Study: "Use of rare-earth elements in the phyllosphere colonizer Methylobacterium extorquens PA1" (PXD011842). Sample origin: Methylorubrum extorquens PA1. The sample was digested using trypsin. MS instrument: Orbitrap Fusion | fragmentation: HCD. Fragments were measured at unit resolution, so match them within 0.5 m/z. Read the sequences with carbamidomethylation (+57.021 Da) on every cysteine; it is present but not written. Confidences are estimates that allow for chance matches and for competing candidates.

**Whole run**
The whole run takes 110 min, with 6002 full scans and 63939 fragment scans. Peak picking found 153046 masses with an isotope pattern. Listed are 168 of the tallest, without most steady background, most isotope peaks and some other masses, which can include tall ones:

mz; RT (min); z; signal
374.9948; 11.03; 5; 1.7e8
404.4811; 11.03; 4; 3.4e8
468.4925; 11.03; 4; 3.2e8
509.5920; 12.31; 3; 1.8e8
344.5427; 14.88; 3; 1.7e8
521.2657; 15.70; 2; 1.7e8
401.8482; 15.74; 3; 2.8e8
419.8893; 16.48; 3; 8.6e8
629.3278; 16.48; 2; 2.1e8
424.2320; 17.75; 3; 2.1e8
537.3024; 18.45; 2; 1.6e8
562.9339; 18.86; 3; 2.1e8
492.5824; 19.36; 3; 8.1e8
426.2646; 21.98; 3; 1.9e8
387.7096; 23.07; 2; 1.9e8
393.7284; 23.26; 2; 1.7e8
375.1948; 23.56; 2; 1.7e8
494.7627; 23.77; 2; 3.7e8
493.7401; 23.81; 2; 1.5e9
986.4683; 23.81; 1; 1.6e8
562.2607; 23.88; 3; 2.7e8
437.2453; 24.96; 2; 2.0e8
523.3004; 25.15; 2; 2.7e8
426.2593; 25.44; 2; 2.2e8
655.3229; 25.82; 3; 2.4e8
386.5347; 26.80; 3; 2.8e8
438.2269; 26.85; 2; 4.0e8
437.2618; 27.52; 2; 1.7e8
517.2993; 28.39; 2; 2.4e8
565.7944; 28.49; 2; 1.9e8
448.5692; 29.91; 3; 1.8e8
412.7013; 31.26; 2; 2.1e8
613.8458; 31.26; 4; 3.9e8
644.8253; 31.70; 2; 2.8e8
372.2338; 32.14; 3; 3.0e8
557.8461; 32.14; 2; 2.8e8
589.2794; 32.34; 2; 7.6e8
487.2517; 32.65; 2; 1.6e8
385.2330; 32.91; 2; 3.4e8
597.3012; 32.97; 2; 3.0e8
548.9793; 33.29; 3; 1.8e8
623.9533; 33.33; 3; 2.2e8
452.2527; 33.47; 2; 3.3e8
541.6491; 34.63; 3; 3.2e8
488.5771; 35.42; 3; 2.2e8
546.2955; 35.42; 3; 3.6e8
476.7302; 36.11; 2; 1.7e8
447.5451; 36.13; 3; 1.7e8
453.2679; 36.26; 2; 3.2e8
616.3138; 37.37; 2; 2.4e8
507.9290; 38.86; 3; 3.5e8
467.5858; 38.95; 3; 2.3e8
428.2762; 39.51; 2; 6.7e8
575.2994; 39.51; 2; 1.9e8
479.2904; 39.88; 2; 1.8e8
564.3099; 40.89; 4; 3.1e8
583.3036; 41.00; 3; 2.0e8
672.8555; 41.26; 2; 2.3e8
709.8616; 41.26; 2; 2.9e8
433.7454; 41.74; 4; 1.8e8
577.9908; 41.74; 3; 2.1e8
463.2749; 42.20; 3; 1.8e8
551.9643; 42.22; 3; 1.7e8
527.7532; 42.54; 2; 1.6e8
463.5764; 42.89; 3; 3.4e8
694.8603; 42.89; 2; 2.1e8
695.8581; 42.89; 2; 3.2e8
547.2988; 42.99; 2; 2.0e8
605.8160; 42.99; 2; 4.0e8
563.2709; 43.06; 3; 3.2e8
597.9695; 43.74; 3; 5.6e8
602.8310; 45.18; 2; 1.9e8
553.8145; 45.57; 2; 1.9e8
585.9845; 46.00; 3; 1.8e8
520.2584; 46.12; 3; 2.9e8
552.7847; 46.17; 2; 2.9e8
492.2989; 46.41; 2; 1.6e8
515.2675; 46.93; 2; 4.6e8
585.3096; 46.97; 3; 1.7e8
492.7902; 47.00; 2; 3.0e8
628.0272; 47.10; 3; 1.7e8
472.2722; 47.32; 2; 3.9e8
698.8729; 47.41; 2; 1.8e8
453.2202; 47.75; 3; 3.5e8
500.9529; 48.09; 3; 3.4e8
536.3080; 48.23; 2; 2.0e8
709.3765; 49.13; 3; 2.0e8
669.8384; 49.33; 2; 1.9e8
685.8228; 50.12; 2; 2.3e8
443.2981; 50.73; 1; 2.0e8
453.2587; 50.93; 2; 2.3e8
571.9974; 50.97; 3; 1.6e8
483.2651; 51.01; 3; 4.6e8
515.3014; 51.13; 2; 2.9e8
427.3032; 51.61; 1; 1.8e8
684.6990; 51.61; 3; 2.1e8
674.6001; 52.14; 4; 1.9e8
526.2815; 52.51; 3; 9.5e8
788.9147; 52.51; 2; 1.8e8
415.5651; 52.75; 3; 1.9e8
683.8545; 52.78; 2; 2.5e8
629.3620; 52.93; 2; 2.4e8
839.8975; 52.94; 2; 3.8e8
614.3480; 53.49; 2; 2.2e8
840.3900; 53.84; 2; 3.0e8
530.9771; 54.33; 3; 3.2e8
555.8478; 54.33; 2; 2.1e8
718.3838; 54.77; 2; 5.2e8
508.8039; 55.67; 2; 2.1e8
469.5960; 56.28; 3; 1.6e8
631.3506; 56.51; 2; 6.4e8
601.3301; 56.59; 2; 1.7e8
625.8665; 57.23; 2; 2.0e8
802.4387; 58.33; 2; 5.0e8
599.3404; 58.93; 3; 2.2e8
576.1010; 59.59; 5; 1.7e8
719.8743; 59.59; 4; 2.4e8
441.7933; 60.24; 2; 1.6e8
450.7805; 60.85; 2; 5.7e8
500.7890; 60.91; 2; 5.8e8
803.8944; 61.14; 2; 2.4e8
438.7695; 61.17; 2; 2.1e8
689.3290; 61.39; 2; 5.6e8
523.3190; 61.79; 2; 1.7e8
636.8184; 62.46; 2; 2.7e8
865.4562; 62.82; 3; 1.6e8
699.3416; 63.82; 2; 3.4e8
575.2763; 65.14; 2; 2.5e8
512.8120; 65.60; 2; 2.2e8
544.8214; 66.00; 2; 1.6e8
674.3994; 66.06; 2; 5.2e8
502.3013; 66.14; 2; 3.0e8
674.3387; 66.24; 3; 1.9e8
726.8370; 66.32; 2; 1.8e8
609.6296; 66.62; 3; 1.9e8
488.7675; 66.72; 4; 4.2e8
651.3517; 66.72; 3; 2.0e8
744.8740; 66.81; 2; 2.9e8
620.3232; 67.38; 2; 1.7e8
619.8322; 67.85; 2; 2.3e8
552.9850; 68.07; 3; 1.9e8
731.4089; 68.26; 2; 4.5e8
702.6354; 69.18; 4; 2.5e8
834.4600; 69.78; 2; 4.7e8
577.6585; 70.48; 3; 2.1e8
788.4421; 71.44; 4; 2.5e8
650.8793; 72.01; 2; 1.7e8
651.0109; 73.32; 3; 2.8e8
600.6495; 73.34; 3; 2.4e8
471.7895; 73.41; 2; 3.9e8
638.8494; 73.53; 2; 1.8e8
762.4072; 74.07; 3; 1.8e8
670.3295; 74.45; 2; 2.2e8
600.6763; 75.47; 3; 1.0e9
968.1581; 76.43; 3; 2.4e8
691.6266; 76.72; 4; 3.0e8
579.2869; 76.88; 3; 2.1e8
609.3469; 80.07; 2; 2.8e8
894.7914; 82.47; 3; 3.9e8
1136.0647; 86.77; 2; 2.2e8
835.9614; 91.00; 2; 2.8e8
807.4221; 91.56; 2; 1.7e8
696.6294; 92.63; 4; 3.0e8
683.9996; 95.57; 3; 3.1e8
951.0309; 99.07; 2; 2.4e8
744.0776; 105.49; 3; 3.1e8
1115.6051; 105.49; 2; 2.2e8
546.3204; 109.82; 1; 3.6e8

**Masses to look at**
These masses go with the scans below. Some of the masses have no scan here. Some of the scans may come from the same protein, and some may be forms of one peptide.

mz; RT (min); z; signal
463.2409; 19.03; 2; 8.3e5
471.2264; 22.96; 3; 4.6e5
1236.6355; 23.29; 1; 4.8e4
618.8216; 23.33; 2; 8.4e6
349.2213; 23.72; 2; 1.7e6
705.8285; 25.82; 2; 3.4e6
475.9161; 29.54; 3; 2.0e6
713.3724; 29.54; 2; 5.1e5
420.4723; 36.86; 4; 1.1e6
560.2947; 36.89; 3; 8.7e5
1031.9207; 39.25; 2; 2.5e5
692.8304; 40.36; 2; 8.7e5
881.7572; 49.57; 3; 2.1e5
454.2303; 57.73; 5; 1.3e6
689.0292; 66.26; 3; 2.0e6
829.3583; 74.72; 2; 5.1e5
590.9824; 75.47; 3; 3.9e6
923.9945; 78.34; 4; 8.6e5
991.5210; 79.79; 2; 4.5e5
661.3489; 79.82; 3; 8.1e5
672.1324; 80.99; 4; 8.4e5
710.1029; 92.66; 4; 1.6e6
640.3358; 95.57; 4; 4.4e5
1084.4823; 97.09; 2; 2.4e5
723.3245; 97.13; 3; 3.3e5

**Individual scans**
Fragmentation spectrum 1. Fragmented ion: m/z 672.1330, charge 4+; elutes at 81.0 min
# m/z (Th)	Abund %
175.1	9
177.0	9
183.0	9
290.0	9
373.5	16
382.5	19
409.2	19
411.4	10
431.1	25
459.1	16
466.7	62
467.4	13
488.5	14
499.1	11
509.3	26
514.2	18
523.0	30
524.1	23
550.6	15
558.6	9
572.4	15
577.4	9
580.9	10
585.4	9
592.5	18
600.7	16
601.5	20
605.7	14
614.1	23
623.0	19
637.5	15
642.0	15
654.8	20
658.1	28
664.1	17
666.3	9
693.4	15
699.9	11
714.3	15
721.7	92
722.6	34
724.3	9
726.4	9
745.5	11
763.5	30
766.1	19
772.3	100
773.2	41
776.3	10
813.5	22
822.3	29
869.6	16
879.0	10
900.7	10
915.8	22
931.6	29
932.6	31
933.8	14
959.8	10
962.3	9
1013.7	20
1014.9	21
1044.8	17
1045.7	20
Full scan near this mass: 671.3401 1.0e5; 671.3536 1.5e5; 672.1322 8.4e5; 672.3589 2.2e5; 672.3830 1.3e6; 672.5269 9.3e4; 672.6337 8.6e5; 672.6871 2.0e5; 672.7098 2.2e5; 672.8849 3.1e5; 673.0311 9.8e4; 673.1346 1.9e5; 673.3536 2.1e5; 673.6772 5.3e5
Peak identities: 175.1 (y1), 382.5 (b8^2), 409.2 (b4), 431.1 (b9^2), 466.7 (b10^2), 523.0 (b11^2), 572.4 (b12^2), 614.1 (y13^2 or b13-H2O^2), 623.0 (b13^2), 693.4 (y15^2), 721.7 (y16^2), 745.5 (b8-H2O), 763.5 (b8), 772.3 (y17^2), 869.6 (y8), 931.6 (b10), 962.3 (y21^2), 1013.7 (y10), 1044.8 (b11)
Assignment: HGLTPEAGPALVTGASGGVGSVAVALLKR
Est. probability: 99%
Source protein: Oxidoreductase (KEC54_21870, A0AAX3WEQ0, Methylorubrum extorquens)

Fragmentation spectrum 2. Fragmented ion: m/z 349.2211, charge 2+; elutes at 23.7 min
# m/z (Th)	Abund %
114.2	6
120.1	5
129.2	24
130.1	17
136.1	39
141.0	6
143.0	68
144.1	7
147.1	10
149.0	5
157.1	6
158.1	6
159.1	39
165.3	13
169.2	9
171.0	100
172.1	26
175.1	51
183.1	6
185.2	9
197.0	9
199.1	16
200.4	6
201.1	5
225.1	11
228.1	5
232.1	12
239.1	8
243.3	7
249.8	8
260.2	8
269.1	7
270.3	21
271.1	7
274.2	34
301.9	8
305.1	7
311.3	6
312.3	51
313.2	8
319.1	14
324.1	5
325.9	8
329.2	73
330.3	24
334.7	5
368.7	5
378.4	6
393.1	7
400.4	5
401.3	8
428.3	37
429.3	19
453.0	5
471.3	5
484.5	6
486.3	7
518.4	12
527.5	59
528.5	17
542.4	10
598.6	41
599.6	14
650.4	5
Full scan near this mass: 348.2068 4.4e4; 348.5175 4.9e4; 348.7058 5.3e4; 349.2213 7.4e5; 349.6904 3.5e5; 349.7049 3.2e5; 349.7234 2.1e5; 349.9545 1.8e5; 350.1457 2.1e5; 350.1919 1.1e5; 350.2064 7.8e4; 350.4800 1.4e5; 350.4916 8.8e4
Peak identities: 143.0 (a2), 171.0 (b2), 175.1 (y1), 232.1 (y2), 270.3 (b3), 311.3 (y3-H2O), 329.2 (y3), 428.3 (y4), 527.5 (y5), 528.5 (y5 iso1), 598.6 (y6), 599.6 (y6 iso1)
Assignment: VAVVPGR
Est. probability: 99%
Source protein: Cell divisionFtsK/SpoIIIE (Mchl_4404, B7KN63, Methylorubrum extorquens)

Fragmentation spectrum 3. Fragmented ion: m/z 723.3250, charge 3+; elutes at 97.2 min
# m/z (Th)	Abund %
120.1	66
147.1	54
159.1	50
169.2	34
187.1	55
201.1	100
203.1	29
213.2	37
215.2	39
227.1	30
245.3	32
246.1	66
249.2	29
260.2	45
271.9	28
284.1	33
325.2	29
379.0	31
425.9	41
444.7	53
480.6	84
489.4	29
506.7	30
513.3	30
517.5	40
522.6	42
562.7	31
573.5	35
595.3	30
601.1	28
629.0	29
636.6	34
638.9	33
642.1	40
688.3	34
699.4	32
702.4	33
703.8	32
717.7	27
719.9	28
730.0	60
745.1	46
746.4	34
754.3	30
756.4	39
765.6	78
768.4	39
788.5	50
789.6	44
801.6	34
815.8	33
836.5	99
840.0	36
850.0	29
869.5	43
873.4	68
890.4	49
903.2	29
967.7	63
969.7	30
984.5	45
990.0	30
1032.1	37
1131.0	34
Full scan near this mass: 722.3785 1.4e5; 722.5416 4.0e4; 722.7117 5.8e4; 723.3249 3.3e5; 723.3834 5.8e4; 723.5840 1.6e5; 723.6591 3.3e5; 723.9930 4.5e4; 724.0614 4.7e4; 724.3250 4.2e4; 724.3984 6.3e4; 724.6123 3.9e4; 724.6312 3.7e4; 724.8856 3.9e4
Peak identities: 147.1 (y1), 159.1 (b2), 260.2 (y2 or a3), 480.6 (b10^2), 522.6 (y4), 601.1 (b12^2), 636.6 (y5), 702.4 (b14^2), 717.7 (precursor-H2O^3), 765.6 (y6), 836.5 (y7), 967.7 (y8)
Assignment: SAEAADEDVAEIMAENMMLK
Est. probability: 99%
Source protein: ATPase (KEC54_03560, A0AAX3WGT6, Methylorubrum extorquens)

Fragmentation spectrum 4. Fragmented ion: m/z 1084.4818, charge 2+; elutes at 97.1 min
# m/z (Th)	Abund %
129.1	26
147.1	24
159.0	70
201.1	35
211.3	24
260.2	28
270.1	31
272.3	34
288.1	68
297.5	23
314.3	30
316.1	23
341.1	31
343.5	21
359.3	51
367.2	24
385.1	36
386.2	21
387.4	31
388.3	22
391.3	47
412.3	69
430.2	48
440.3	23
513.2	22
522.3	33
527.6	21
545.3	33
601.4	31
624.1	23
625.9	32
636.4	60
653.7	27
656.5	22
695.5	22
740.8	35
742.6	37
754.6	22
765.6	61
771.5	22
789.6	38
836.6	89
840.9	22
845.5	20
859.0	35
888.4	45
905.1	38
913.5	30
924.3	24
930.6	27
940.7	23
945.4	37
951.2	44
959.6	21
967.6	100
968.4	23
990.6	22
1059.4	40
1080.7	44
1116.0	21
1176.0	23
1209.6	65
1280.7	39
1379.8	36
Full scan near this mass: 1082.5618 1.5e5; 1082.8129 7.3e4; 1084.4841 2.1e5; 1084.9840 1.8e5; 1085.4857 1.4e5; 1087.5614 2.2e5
Same neutral mass as scan 3, in a different charge state and at about the same time. The peaks in common include that scan's b2, y1, y4, y5, y6, y7 and y8.
Peak identities: 129.1 (y1-H2O), 147.1 (y1), 159.0 (b2), 260.2 (y2 or a3), 288.1 (b3), 341.1 (b4-H2O), 359.3 (b4), 391.3 (y3), 412.3 (b5-H2O), 430.2 (b5), 522.3 (y4), 545.3 (b6), 636.4 (y5), 765.6 (y6), 771.5 (b8-H2O), 789.6 (b8), 836.6 (y7), 888.4 (b9), 959.6 (b10), 967.6 (y8), 1080.7 (y9), 1209.6 (y10), 1280.7 (y11), 1379.8 (y12)
Assignment: SAEAADEDVAEIMAENMMLK
Est. probability: 99%
Source protein: ATPase (KEC54_03560, A0AAX3WGT6, Methylorubrum extorquens)

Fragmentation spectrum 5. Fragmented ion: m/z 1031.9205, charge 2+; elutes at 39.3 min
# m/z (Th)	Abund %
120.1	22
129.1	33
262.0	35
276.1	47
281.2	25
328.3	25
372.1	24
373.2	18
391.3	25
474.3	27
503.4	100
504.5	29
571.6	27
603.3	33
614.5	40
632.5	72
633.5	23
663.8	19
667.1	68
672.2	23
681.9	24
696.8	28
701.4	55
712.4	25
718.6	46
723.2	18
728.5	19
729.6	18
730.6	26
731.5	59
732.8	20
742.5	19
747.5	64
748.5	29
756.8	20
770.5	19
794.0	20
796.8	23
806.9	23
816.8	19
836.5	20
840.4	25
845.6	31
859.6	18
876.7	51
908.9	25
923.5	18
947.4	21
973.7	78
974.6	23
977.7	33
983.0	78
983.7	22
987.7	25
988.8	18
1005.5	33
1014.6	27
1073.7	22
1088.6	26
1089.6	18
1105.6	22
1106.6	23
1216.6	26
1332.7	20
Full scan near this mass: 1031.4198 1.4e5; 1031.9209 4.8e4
Peak identities: none
Assignment: no reliable match

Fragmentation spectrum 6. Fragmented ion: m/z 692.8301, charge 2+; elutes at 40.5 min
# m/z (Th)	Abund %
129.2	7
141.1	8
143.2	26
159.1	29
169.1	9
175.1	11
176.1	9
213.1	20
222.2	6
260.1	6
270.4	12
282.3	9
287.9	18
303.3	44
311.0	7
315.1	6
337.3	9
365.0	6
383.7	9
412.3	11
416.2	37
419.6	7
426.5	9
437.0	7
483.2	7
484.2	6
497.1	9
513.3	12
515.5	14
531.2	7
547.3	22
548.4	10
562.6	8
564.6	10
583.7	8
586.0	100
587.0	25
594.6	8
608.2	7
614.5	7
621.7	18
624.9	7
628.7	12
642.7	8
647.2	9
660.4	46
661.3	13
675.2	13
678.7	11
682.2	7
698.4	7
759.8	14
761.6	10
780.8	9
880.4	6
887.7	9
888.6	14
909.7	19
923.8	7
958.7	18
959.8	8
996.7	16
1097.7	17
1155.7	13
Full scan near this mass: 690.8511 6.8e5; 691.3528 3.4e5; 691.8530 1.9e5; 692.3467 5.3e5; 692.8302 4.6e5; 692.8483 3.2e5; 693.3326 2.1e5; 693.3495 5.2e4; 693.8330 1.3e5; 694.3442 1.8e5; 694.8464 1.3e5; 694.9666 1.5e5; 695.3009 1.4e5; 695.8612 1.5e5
Peak identities: 141.1 (b2-H2O), 159.1 (b2), 175.1 (y1), 260.1 (a3), 270.4 (y2-H2O or b3-H2O), 416.2 (y3), 515.5 (y4), 547.3 (b6), 548.4 (b6 iso1), 642.7 (y11^2), 660.4 (y5-H2O), 661.3 (y5-H2O iso1), 678.7 (y5), 909.7 (y7), 996.7 (y8), 1097.7 (y9 or b10)
Assignment: TGETSACYVQIR
Est. probability: 99%
Source protein: Uncharacterized protein (KEC54_12945, A0AAX3WLJ1, Methylorubrum extorquens)

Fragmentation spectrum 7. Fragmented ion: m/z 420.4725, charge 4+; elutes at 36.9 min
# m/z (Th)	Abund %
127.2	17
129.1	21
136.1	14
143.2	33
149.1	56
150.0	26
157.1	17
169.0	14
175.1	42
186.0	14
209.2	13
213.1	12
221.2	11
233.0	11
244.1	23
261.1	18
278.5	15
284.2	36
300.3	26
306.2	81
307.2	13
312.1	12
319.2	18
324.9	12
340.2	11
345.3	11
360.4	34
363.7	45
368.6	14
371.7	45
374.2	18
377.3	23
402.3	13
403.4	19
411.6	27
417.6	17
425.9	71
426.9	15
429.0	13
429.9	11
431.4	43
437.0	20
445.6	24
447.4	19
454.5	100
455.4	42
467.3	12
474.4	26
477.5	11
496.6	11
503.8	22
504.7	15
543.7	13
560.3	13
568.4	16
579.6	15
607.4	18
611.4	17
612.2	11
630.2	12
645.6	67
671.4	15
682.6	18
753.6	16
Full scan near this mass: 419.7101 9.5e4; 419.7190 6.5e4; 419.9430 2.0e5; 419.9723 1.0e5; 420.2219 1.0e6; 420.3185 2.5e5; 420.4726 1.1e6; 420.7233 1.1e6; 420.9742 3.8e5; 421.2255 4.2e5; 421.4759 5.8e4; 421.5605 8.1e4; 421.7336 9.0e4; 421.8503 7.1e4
Peak identities: 175.1 (y1), 261.1 (b2), 360.4 (y3), 374.2 (b3 or y11^3), 425.9 (y8^2), 431.4 (y4), 454.5 (y9^2), 503.8 (y10^2), 560.3 (b5), 568.4 (y5), 682.6 (y6), 753.6 (y7)
Assignment: MEIEGIVGPANHAGKR
Est. probability: 99%
Source protein: Cell divisionFtsK/SpoIIIE (Mchl_4404, B7KN63, Methylorubrum extorquens)

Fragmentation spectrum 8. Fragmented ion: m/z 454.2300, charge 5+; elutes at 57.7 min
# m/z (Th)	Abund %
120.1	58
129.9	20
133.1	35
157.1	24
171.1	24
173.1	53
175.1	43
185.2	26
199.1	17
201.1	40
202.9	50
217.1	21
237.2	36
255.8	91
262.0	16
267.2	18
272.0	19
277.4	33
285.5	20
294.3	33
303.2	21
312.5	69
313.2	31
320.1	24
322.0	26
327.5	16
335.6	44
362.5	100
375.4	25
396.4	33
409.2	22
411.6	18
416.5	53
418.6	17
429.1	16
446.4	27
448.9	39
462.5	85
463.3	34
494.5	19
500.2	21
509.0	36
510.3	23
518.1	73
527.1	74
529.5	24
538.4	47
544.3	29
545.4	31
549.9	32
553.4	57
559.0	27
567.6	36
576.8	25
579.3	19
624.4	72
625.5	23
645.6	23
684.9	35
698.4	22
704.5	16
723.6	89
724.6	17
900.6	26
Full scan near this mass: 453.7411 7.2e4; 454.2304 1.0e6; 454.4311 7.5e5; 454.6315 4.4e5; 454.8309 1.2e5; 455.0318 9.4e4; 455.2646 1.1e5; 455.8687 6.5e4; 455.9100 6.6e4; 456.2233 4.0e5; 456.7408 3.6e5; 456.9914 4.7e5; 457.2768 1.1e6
Peak identities: 120.1 (F immonium), 157.1 (y1-H2O), 175.1 (y1), 237.2 (b2), 294.3 (b3), 303.2 (y2), 362.5 (y6^2), 416.5 (y3), 494.5 (b9^2), 510.3 (a5), 527.1 (y9^2), 538.4 (b5), 553.4 (y4), 559.0 (b10^2), 576.8 (y10^2), 624.4 (y5), 625.5 (y5 iso1), 684.9 (y12^2), 698.4 (b6), 723.6 (y6 or b13^2), 900.6 (b8)
Assignment: VHGPFCSDSEVETVVAHLKR
Est. probability: 99%
Source protein: Cell divisionFtsK/SpoIIIE (Mchl_4404, B7KN63, Methylorubrum extorquens)

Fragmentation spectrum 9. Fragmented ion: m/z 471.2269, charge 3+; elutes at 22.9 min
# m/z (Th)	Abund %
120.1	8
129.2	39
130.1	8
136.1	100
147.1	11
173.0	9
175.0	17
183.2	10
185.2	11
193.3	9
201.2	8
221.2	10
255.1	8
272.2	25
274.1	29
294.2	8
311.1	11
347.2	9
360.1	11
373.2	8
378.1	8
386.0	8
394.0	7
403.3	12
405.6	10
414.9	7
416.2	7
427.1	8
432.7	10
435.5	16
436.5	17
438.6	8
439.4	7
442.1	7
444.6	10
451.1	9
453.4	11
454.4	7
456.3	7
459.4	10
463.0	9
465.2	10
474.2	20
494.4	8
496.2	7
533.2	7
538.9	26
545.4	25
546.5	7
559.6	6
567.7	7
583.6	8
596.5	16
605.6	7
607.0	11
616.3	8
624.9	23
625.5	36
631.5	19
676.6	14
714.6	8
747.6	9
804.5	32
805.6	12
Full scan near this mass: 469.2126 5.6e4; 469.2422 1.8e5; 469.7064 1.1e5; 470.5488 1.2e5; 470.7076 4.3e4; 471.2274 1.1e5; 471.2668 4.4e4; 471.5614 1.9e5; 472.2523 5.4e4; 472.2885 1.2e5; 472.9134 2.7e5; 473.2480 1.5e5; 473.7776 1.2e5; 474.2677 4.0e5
Peak identities: 136.1 (Y immonium), 175.0 (y1), 221.2 (b2), 274.1 (y2), 403.3 (y3), 456.3 (y4-H2O), 474.2 (y4), 538.9 (y11^2), 545.4 (y5), 546.5 (y5 iso1), 596.5 (y12^2), 624.9 (y13^2), 676.6 (y6), 747.6 (y7), 804.5 (y8), 805.6 (y8 iso1)
Assignment: YGDGSKGAMAAEVR
Est. probability: 99%
Source protein: Cold-shock protein (BK022_25445, A0A1S1NZY6, Methylorubrum extorquens)

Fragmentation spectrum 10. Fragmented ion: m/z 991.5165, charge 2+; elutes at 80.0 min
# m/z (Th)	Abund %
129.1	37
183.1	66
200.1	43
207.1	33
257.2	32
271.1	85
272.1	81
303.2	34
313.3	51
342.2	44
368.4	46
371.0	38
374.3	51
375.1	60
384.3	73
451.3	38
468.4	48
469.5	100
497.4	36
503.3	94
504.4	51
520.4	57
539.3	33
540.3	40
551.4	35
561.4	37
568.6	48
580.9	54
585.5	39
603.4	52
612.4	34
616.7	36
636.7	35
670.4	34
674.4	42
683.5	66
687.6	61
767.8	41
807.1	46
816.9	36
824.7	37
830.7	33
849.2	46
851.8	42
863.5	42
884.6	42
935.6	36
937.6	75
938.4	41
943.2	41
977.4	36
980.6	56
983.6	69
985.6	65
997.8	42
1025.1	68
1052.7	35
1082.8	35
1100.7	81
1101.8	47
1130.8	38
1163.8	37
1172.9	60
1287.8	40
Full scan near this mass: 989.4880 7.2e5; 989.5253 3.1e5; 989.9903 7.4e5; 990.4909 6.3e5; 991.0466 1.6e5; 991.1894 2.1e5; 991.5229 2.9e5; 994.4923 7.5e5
Peak identities: 200.1 (b2), 271.1 (b3), 303.2 (y2), 374.3 (y3), 384.3 (b4), 497.4 (b5), 503.3 (y4), 612.4 (b6), 616.7 (y5), 683.5 (b7), 687.6 (y6), 1100.7 (y11), 1101.8 (y11 iso1)
Assignment: AQALLDAQAAAEAAALEAQR
Est. probability: 99%
Source protein: Cell divisionFtsK/SpoIIIE (Mchl_4404, B7KN63, Methylorubrum extorquens)

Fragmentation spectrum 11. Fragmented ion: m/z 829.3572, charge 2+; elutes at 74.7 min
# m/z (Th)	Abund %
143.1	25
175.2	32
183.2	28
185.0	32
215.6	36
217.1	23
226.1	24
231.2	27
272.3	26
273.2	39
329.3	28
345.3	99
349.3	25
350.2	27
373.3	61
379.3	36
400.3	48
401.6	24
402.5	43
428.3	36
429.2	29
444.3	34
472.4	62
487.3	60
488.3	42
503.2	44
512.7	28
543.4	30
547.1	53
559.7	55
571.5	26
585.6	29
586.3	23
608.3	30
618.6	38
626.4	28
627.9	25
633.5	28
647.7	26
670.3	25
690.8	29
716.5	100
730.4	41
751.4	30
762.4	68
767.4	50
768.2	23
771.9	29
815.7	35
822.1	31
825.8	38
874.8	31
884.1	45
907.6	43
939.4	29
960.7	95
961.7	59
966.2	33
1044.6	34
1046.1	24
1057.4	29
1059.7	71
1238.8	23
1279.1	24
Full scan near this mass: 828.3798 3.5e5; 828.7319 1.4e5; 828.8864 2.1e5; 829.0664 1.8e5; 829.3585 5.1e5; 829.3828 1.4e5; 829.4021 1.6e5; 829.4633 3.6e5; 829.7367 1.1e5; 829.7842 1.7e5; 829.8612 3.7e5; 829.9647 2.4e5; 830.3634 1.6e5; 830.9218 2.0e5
Peak identities: none
Assignment: unassigned

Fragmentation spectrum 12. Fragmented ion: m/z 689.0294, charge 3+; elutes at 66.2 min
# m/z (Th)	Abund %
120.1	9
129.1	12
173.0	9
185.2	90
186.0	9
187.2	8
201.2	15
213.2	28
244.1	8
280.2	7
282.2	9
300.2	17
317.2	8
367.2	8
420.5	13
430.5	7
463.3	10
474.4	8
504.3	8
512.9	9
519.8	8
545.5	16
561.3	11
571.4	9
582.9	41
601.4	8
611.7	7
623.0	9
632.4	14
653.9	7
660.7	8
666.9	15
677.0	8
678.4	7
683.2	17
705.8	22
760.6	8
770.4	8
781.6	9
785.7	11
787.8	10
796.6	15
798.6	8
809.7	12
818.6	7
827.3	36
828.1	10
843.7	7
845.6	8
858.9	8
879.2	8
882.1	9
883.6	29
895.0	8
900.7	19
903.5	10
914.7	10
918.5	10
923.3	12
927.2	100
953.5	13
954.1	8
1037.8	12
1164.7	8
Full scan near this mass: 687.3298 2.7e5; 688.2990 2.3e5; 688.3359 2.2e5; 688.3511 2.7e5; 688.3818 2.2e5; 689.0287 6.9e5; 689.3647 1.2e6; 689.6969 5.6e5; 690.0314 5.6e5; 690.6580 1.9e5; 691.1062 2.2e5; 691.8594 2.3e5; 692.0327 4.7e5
Peak identities: 185.2 (a2), 213.2 (b2), 282.2 (b3-H2O), 300.2 (b3), 474.4 (y4), 519.8 (y9^2), 582.9 (b11^2), 611.7 (y11^2), 623.0 (b12-H2O^2), 683.2 (precursor-H2O^3), 705.8 (y13^2), 760.6 (y14-H2O^2), 796.6 (b15^2), 827.3 (y15^2), 883.6 (y16^2 or y8-NH3), 900.7 (y8), 927.2 (y17^2), 1037.8 (y9)
Assignment: VLSLDQSTALHPSELPMAR
Est. probability: 90%
Source protein: Cold-shock protein (BK022_25445, A0A1S1NZY6, Methylorubrum extorquens)

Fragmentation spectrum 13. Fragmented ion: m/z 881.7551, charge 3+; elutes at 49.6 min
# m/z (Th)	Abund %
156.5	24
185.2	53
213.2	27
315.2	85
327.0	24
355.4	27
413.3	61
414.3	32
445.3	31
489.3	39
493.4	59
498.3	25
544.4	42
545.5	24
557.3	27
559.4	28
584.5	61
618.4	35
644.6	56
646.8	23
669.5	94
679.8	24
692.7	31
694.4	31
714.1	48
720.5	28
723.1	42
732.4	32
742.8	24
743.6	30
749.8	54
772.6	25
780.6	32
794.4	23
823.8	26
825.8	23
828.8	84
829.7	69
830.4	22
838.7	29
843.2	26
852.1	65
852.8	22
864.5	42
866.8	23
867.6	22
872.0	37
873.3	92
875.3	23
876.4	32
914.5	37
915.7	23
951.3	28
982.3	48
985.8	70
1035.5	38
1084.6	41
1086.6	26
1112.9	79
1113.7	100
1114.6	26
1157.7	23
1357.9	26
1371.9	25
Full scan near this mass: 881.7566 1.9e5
Peak identities: 315.2 (y3), 493.4 (b9^2), 669.5 (y6), 694.4 (y13^2), 772.6 (b15^2), 780.6 (y15^2), 825.8 (y23^3), 830.4 (y16^2), 914.5 (b8), 1084.6 (b10), 1157.7 (y11)
Assignment: (pyro)-QGRPSYLEAVTADDGSSEQPEKPAK
Est. probability: 90%
Source protein: Cell divisionFtsK/SpoIIIE (Mchl_4404, B7KN63, Methylorubrum extorquens)

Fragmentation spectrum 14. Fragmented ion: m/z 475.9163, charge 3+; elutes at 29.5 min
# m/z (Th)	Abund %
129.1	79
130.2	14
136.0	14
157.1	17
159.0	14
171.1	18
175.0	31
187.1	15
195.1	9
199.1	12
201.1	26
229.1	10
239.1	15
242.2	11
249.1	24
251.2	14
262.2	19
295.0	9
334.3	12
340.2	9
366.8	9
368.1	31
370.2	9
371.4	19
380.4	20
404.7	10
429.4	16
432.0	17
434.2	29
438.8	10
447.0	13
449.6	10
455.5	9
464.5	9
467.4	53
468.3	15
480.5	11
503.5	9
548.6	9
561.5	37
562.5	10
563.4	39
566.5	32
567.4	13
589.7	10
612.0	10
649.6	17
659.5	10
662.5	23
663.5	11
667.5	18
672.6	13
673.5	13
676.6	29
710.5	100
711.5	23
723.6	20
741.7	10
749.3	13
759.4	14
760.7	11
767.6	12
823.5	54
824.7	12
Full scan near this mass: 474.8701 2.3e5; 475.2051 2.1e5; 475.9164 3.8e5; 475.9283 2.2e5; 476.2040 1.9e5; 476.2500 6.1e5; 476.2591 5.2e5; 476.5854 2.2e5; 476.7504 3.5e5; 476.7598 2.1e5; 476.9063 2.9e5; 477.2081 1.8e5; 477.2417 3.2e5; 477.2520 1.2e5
Peak identities: 334.3 (b6^2), 380.4 (y7^2), 467.4 (b4), 468.3 (b4 iso1), 480.5 (y9^2), 561.5 (y5), 562.5 (y5 iso1), 566.5 (b5), 567.4 (b5 iso1), 662.5 (y6), 663.5 (y6 iso1), 667.5 (b6)
Assignment: THEVVTPTSGLER
Est. probability: 99%
Source protein: Cold-shock protein (BK022_25445, A0A1S1NZY6, Methylorubrum extorquens)

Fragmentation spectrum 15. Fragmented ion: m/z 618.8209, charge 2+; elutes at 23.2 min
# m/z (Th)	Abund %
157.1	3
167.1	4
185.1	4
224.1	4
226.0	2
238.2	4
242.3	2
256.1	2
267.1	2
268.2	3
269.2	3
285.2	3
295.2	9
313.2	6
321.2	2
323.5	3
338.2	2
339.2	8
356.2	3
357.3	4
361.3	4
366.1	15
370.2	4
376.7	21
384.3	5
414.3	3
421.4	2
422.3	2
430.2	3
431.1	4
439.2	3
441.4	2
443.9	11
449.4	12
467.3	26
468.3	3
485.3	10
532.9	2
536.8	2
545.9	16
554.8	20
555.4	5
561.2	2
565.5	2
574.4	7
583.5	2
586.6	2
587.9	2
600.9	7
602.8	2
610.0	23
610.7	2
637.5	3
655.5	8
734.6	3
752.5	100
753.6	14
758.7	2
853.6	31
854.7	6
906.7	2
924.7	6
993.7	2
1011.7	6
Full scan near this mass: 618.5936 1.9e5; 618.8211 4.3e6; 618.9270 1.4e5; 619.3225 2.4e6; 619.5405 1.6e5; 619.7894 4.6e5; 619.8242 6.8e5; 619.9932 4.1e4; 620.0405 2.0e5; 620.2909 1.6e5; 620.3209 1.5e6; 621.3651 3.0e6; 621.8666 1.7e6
Peak identities: 285.2 (a4), 295.2 (b4-H2O), 313.2 (b4), 366.1 (b5-H2O), 376.7 (y7^2), 384.3 (b5), 430.2 (y4), 467.3 (b6-H2O), 468.3 (b6-H2O iso1), 485.3 (b6), 545.9 (y11-H2O^2), 554.8 (y11^2), 583.5 (y12^2), 610.0 (precursor-H2O^2), 637.5 (y6-H2O), 655.5 (y6), 734.6 (y7-H2O), 752.5 (y7), 753.6 (y7 iso1), 853.6 (y8), 854.7 (y8 iso1), 906.7 (y9-H2O), 924.7 (y9), 993.7 (y10-H2O), 1011.7 (y10)
Assignment: AGPSATPPQGTRP
Est. probability: 99%
Source protein: Uncharacterized protein (KEC54_12945, A0AAX3WLJ1, Methylorubrum extorquens)

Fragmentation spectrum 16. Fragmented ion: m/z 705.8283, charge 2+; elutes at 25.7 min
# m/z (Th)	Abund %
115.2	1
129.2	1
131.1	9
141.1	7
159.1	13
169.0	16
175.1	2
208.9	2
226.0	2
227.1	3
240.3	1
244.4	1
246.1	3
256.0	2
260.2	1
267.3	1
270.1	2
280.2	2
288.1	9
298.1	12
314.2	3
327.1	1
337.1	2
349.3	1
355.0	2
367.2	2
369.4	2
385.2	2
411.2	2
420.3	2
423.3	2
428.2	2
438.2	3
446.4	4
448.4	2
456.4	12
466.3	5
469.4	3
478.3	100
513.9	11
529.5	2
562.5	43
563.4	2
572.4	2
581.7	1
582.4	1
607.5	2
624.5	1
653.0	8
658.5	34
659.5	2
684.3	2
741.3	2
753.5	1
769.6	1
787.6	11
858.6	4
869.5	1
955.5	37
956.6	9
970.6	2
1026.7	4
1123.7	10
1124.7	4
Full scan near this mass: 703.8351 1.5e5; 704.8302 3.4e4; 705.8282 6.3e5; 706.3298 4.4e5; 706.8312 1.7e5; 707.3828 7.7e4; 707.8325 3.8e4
Peak identities: 131.1 (a2), 141.1 (b2-H2O), 159.1 (b2), 175.1 (y1), 270.1 (b3-H2O), 288.1 (b3), 385.2 (b4), 438.2 (b5-H2O), 446.4 (y4), 456.4 (b5), 469.4 (y9-H2O^2), 478.3 (y9^2), 513.9 (y10^2), 562.5 (y11^2), 658.5 (y6), 659.5 (y6 iso1), 753.5 (b8), 787.6 (y7), 858.6 (y8), 955.5 (y9), 956.6 (y9 iso1), 1026.7 (y10), 1123.7 (y11), 1124.7 (y11 iso1)
Assignment: SAEPAPAEPDAEAR
Est. probability: 99%
Source protein: ATPase (KEC54_03560, A0AAX3WGT6, Methylorubrum extorquens)

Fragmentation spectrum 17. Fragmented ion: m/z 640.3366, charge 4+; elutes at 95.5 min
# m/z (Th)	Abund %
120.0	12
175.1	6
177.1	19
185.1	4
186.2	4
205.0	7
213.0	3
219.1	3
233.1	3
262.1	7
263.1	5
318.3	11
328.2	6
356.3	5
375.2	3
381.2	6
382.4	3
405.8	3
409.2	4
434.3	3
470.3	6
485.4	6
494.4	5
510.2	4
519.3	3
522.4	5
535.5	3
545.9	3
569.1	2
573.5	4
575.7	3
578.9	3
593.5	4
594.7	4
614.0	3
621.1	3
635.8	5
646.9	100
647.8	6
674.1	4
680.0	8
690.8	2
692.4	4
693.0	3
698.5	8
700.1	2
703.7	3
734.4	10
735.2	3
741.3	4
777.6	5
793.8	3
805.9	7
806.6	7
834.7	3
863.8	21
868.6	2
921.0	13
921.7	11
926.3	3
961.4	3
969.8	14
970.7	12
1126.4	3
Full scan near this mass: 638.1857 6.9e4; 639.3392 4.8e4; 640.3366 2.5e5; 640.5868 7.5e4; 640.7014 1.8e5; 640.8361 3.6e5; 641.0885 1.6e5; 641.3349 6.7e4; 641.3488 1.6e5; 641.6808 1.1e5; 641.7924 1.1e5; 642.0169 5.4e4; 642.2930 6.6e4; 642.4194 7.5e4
Peak identities: 120.0 (F immonium), 175.1 (y1), 177.1 (a2), 205.0 (b2), 262.1 (b3), 409.2 (b4), 522.4 (b5), 646.9 (y17^3), 698.5 (y11^2), 734.4 (y12^2), 777.6 (y13^2), 805.9 (y14^2), 863.8 (y15^2), 921.0 (y16^2), 969.8 (y17^2)
Assignment: GFGFIVPDDGSADVLLHITCLRR
Est. probability: 99%
Source protein: Cold-shock protein (BK022_25445, A0A1S1NZY6, Methylorubrum extorquens)

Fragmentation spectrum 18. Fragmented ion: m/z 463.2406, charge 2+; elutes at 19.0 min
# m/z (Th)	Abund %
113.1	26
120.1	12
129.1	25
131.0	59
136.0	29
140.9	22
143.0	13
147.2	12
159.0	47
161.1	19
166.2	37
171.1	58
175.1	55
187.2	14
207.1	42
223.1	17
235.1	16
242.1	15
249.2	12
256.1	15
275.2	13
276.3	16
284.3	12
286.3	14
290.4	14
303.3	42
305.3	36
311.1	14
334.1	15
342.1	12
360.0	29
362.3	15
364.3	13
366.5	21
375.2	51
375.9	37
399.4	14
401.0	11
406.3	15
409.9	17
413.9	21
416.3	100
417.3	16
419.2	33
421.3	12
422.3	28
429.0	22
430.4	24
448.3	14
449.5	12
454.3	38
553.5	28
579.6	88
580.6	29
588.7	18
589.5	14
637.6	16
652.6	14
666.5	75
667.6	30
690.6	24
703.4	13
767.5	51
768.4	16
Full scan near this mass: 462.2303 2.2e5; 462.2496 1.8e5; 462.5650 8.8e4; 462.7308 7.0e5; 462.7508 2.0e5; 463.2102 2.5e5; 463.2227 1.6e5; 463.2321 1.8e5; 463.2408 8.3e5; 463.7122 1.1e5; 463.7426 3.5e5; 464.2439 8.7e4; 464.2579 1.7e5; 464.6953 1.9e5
Peak identities: 131.0 (a2), 136.0 (Y immonium), 159.0 (b2), 175.1 (y1), 242.1 (b3-H2O), 286.3 (y2-NH3), 290.4 (y4^2), 303.3 (y2), 399.4 (y3-NH3), 416.3 (y3), 417.3 (y3 iso1), 454.3 (precursor-H2O^2), 579.6 (y4), 580.6 (y4 iso1), 666.5 (y5), 667.6 (y5 iso1), 767.5 (y6), 768.4 (y6 iso1)
Assignment: ASTSYIQR
Est. probability: 99%
Source protein: Cell divisionFtsK/SpoIIIE (Mchl_4404, B7KN63, Methylorubrum extorquens)

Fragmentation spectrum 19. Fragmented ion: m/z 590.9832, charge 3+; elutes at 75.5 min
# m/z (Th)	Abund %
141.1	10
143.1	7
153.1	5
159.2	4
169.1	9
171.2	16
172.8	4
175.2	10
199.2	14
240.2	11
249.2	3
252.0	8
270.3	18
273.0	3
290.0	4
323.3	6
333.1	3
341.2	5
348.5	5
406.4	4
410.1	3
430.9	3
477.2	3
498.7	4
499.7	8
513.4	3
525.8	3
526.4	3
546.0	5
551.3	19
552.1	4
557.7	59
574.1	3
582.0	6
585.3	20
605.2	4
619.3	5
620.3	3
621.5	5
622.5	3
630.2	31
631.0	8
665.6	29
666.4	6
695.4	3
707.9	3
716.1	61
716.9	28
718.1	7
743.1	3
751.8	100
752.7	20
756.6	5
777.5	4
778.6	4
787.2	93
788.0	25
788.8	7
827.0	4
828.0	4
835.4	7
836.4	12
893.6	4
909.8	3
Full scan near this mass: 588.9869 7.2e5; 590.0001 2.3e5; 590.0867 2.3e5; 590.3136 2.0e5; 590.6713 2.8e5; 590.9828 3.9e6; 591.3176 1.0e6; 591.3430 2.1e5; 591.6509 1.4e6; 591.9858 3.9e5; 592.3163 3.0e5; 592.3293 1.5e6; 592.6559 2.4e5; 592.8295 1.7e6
Peak identities: 159.2 (W immonium), 171.2 (a2 or b4^2), 175.2 (y1), 199.2 (b2), 270.3 (b3), 323.3 (b4-H2O), 341.2 (b4), 513.4 (b6), 557.7 (y15^3), 585.3 (precursor-H2O^3), 630.2 (y10^2), 665.6 (y11^2), 716.1 (y12^2), 751.8 (y13^2), 777.5 (y6), 787.2 (y14^2)
Assignment: TPAATAPLRDWLATMR
Est. probability: 99%
Source protein: ATPase (KEC54_03560, A0AAX3WGT6, Methylorubrum extorquens)

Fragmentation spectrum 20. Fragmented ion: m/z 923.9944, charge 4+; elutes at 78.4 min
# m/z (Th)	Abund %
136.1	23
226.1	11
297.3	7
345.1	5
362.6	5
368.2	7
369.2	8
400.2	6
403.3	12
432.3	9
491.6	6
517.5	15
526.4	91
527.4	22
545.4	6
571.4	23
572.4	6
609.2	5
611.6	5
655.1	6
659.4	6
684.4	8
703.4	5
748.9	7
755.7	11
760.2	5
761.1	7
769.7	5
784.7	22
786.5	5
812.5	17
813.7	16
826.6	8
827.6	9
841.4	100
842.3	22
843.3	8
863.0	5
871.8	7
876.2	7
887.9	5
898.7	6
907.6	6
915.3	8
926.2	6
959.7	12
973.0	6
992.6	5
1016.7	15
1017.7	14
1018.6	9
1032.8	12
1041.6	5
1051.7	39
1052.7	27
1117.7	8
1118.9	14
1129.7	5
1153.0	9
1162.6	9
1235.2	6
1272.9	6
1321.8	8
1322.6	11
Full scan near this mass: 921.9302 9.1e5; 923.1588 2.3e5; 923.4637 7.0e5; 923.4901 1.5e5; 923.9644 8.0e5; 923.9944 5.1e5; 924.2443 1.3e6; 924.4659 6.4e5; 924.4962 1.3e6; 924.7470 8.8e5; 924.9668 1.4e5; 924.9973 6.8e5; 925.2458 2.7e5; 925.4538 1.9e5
Peak identities: 136.1 (Y immonium), 226.1 (a2), 297.3 (a3), 345.1 (y3), 517.5 (b11^2), 526.4 (y10^2), 571.4 (y5), 572.4 (y5 iso1), 659.4 (b7-H2O), 684.4 (y6), 755.7 (y7), 784.7 (b17^2), 826.6 (y8), 841.4 (b18^2), 959.7 (b21-H2O^2), 1016.7 (b11-NH3), 1032.8 (b22^2), 1051.7 (y10), 1052.7 (y10 iso1), 1118.9 (b24^2), 1129.7 (b12-NH3)
Assignment: RPAAIAPEAGVIAAAHALPASQDGSYGVPQAALPEAVR
Est. probability: 90%
Source protein: Cell divisionFtsK/SpoIIIE (Mchl_4404, B7KN63, Methylorubrum extorquens)

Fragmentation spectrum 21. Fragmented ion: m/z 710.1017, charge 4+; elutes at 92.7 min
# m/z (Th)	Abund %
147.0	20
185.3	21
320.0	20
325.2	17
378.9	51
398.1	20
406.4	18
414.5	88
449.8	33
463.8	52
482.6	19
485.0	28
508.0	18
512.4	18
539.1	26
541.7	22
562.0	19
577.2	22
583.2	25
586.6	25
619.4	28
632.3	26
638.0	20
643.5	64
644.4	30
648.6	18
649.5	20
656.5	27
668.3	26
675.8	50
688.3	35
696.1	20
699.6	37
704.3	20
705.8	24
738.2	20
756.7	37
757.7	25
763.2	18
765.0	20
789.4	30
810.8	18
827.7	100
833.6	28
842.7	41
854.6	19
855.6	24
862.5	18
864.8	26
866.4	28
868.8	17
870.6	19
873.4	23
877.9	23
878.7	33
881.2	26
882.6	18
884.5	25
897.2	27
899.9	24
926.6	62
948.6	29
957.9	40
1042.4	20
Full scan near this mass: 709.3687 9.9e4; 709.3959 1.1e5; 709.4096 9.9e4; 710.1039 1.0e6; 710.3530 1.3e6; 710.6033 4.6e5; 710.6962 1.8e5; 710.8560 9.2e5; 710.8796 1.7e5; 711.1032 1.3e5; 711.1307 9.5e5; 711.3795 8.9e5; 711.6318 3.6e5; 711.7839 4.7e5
Peak identities: none
Assignment: no peptide assigned

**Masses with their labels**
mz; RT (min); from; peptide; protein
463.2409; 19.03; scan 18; ASTSYIQR; Cell divisionFtsK/SpoIIIE (B7KN63)
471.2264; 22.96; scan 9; YGDGSKGAMAAEVR; Cold-shock protein (A0A1S1NZY6)
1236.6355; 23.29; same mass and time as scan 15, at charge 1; AGPSATPPQGTRP; Uncharacterized protein (A0AAX3WLJ1)
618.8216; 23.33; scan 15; AGPSATPPQGTRP; Uncharacterized protein (A0AAX3WLJ1)
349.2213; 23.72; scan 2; VAVVPGR; Cell divisionFtsK/SpoIIIE (B7KN63)
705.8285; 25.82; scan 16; SAEPAPAEPDAEAR; ATPase (A0AAX3WGT6)
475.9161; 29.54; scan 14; THEVVTPTSGLER; Cold-shock protein (A0A1S1NZY6)
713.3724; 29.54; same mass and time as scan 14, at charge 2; THEVVTPTSGLER; Cold-shock protein (A0A1S1NZY6)
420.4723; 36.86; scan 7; MEIEGIVGPANHAGKR; Cell divisionFtsK/SpoIIIE (B7KN63)
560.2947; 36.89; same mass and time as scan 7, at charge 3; MEIEGIVGPANHAGKR; Cell divisionFtsK/SpoIIIE (B7KN63)
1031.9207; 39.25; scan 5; unassigned; -
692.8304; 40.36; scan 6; TGETSACYVQIR; Uncharacterized protein (A0AAX3WLJ1)
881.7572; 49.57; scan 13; (pyro)-QGRPSYLEAVTADDGSSEQPEKPAK; Cell divisionFtsK/SpoIIIE (B7KN63)
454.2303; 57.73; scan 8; VHGPFCSDSEVETVVAHLKR; Cell divisionFtsK/SpoIIIE (B7KN63)
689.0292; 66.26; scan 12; VLSLDQSTALHPSELPMAR; Cold-shock protein (A0A1S1NZY6)
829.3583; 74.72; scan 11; unassigned; -
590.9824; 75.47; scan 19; TPAATAPLRDWLATMR; ATPase (A0AAX3WGT6)
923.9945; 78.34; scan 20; RPAAIAPEAGVIAAAHALPASQDGSYGVPQAALPEAVR; Cell divisionFtsK/SpoIIIE (B7KN63)
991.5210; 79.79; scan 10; AQALLDAQAAAEAAALEAQR; Cell divisionFtsK/SpoIIIE (B7KN63)
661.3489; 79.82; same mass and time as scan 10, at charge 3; AQALLDAQAAAEAAALEAQR; Cell divisionFtsK/SpoIIIE (B7KN63)
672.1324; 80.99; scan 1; HGLTPEAGPALVTGASGGVGSVAVALLKR; Oxidoreductase (A0AAX3WEQ0)
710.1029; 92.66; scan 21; unassigned; -
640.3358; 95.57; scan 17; GFGFIVPDDGSADVLLHITCLRR; Cold-shock protein (A0A1S1NZY6)
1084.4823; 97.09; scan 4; SAEAADEDVAEIMAENMMLK; ATPase (A0AAX3WGT6)
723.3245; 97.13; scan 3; SAEAADEDVAEIMAENMMLK; ATPase (A0AAX3WGT6)

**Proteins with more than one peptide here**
- Scans 2, 7, 8, 10, 13, 18 and 20: 7 peptides of Cell divisionFtsK/SpoIIIE (Mchl_4404, B7KN63, Methylorubrum extorquens). These scans cover residues 116-153, 180-199, 640-646, 937-981, 1035-1042 and 1058-1073 of its 1091 residues.
- Scans 3, 4, 16 and 19: 3 peptides of ATPase (KEC54_03560, A0AAX3WGT6, Methylorubrum extorquens). These scans cover residues 31-46, 59-72 and 87-106 of its 168 residues.
- Scans 6 and 15: 2 peptides of Uncharacterized protein (KEC54_12945, A0AAX3WLJ1, Methylorubrum extorquens). These scans cover residues 113-124 and 157-169 of its 169 residues.
- Scans 9, 12, 14 and 17: 4 peptides of Cold-shock protein (BK022_25445, A0A1S1NZY6, Methylorubrum extorquens). These scans cover residues 49-71, 99-130 and 179-192 of its 202 residues.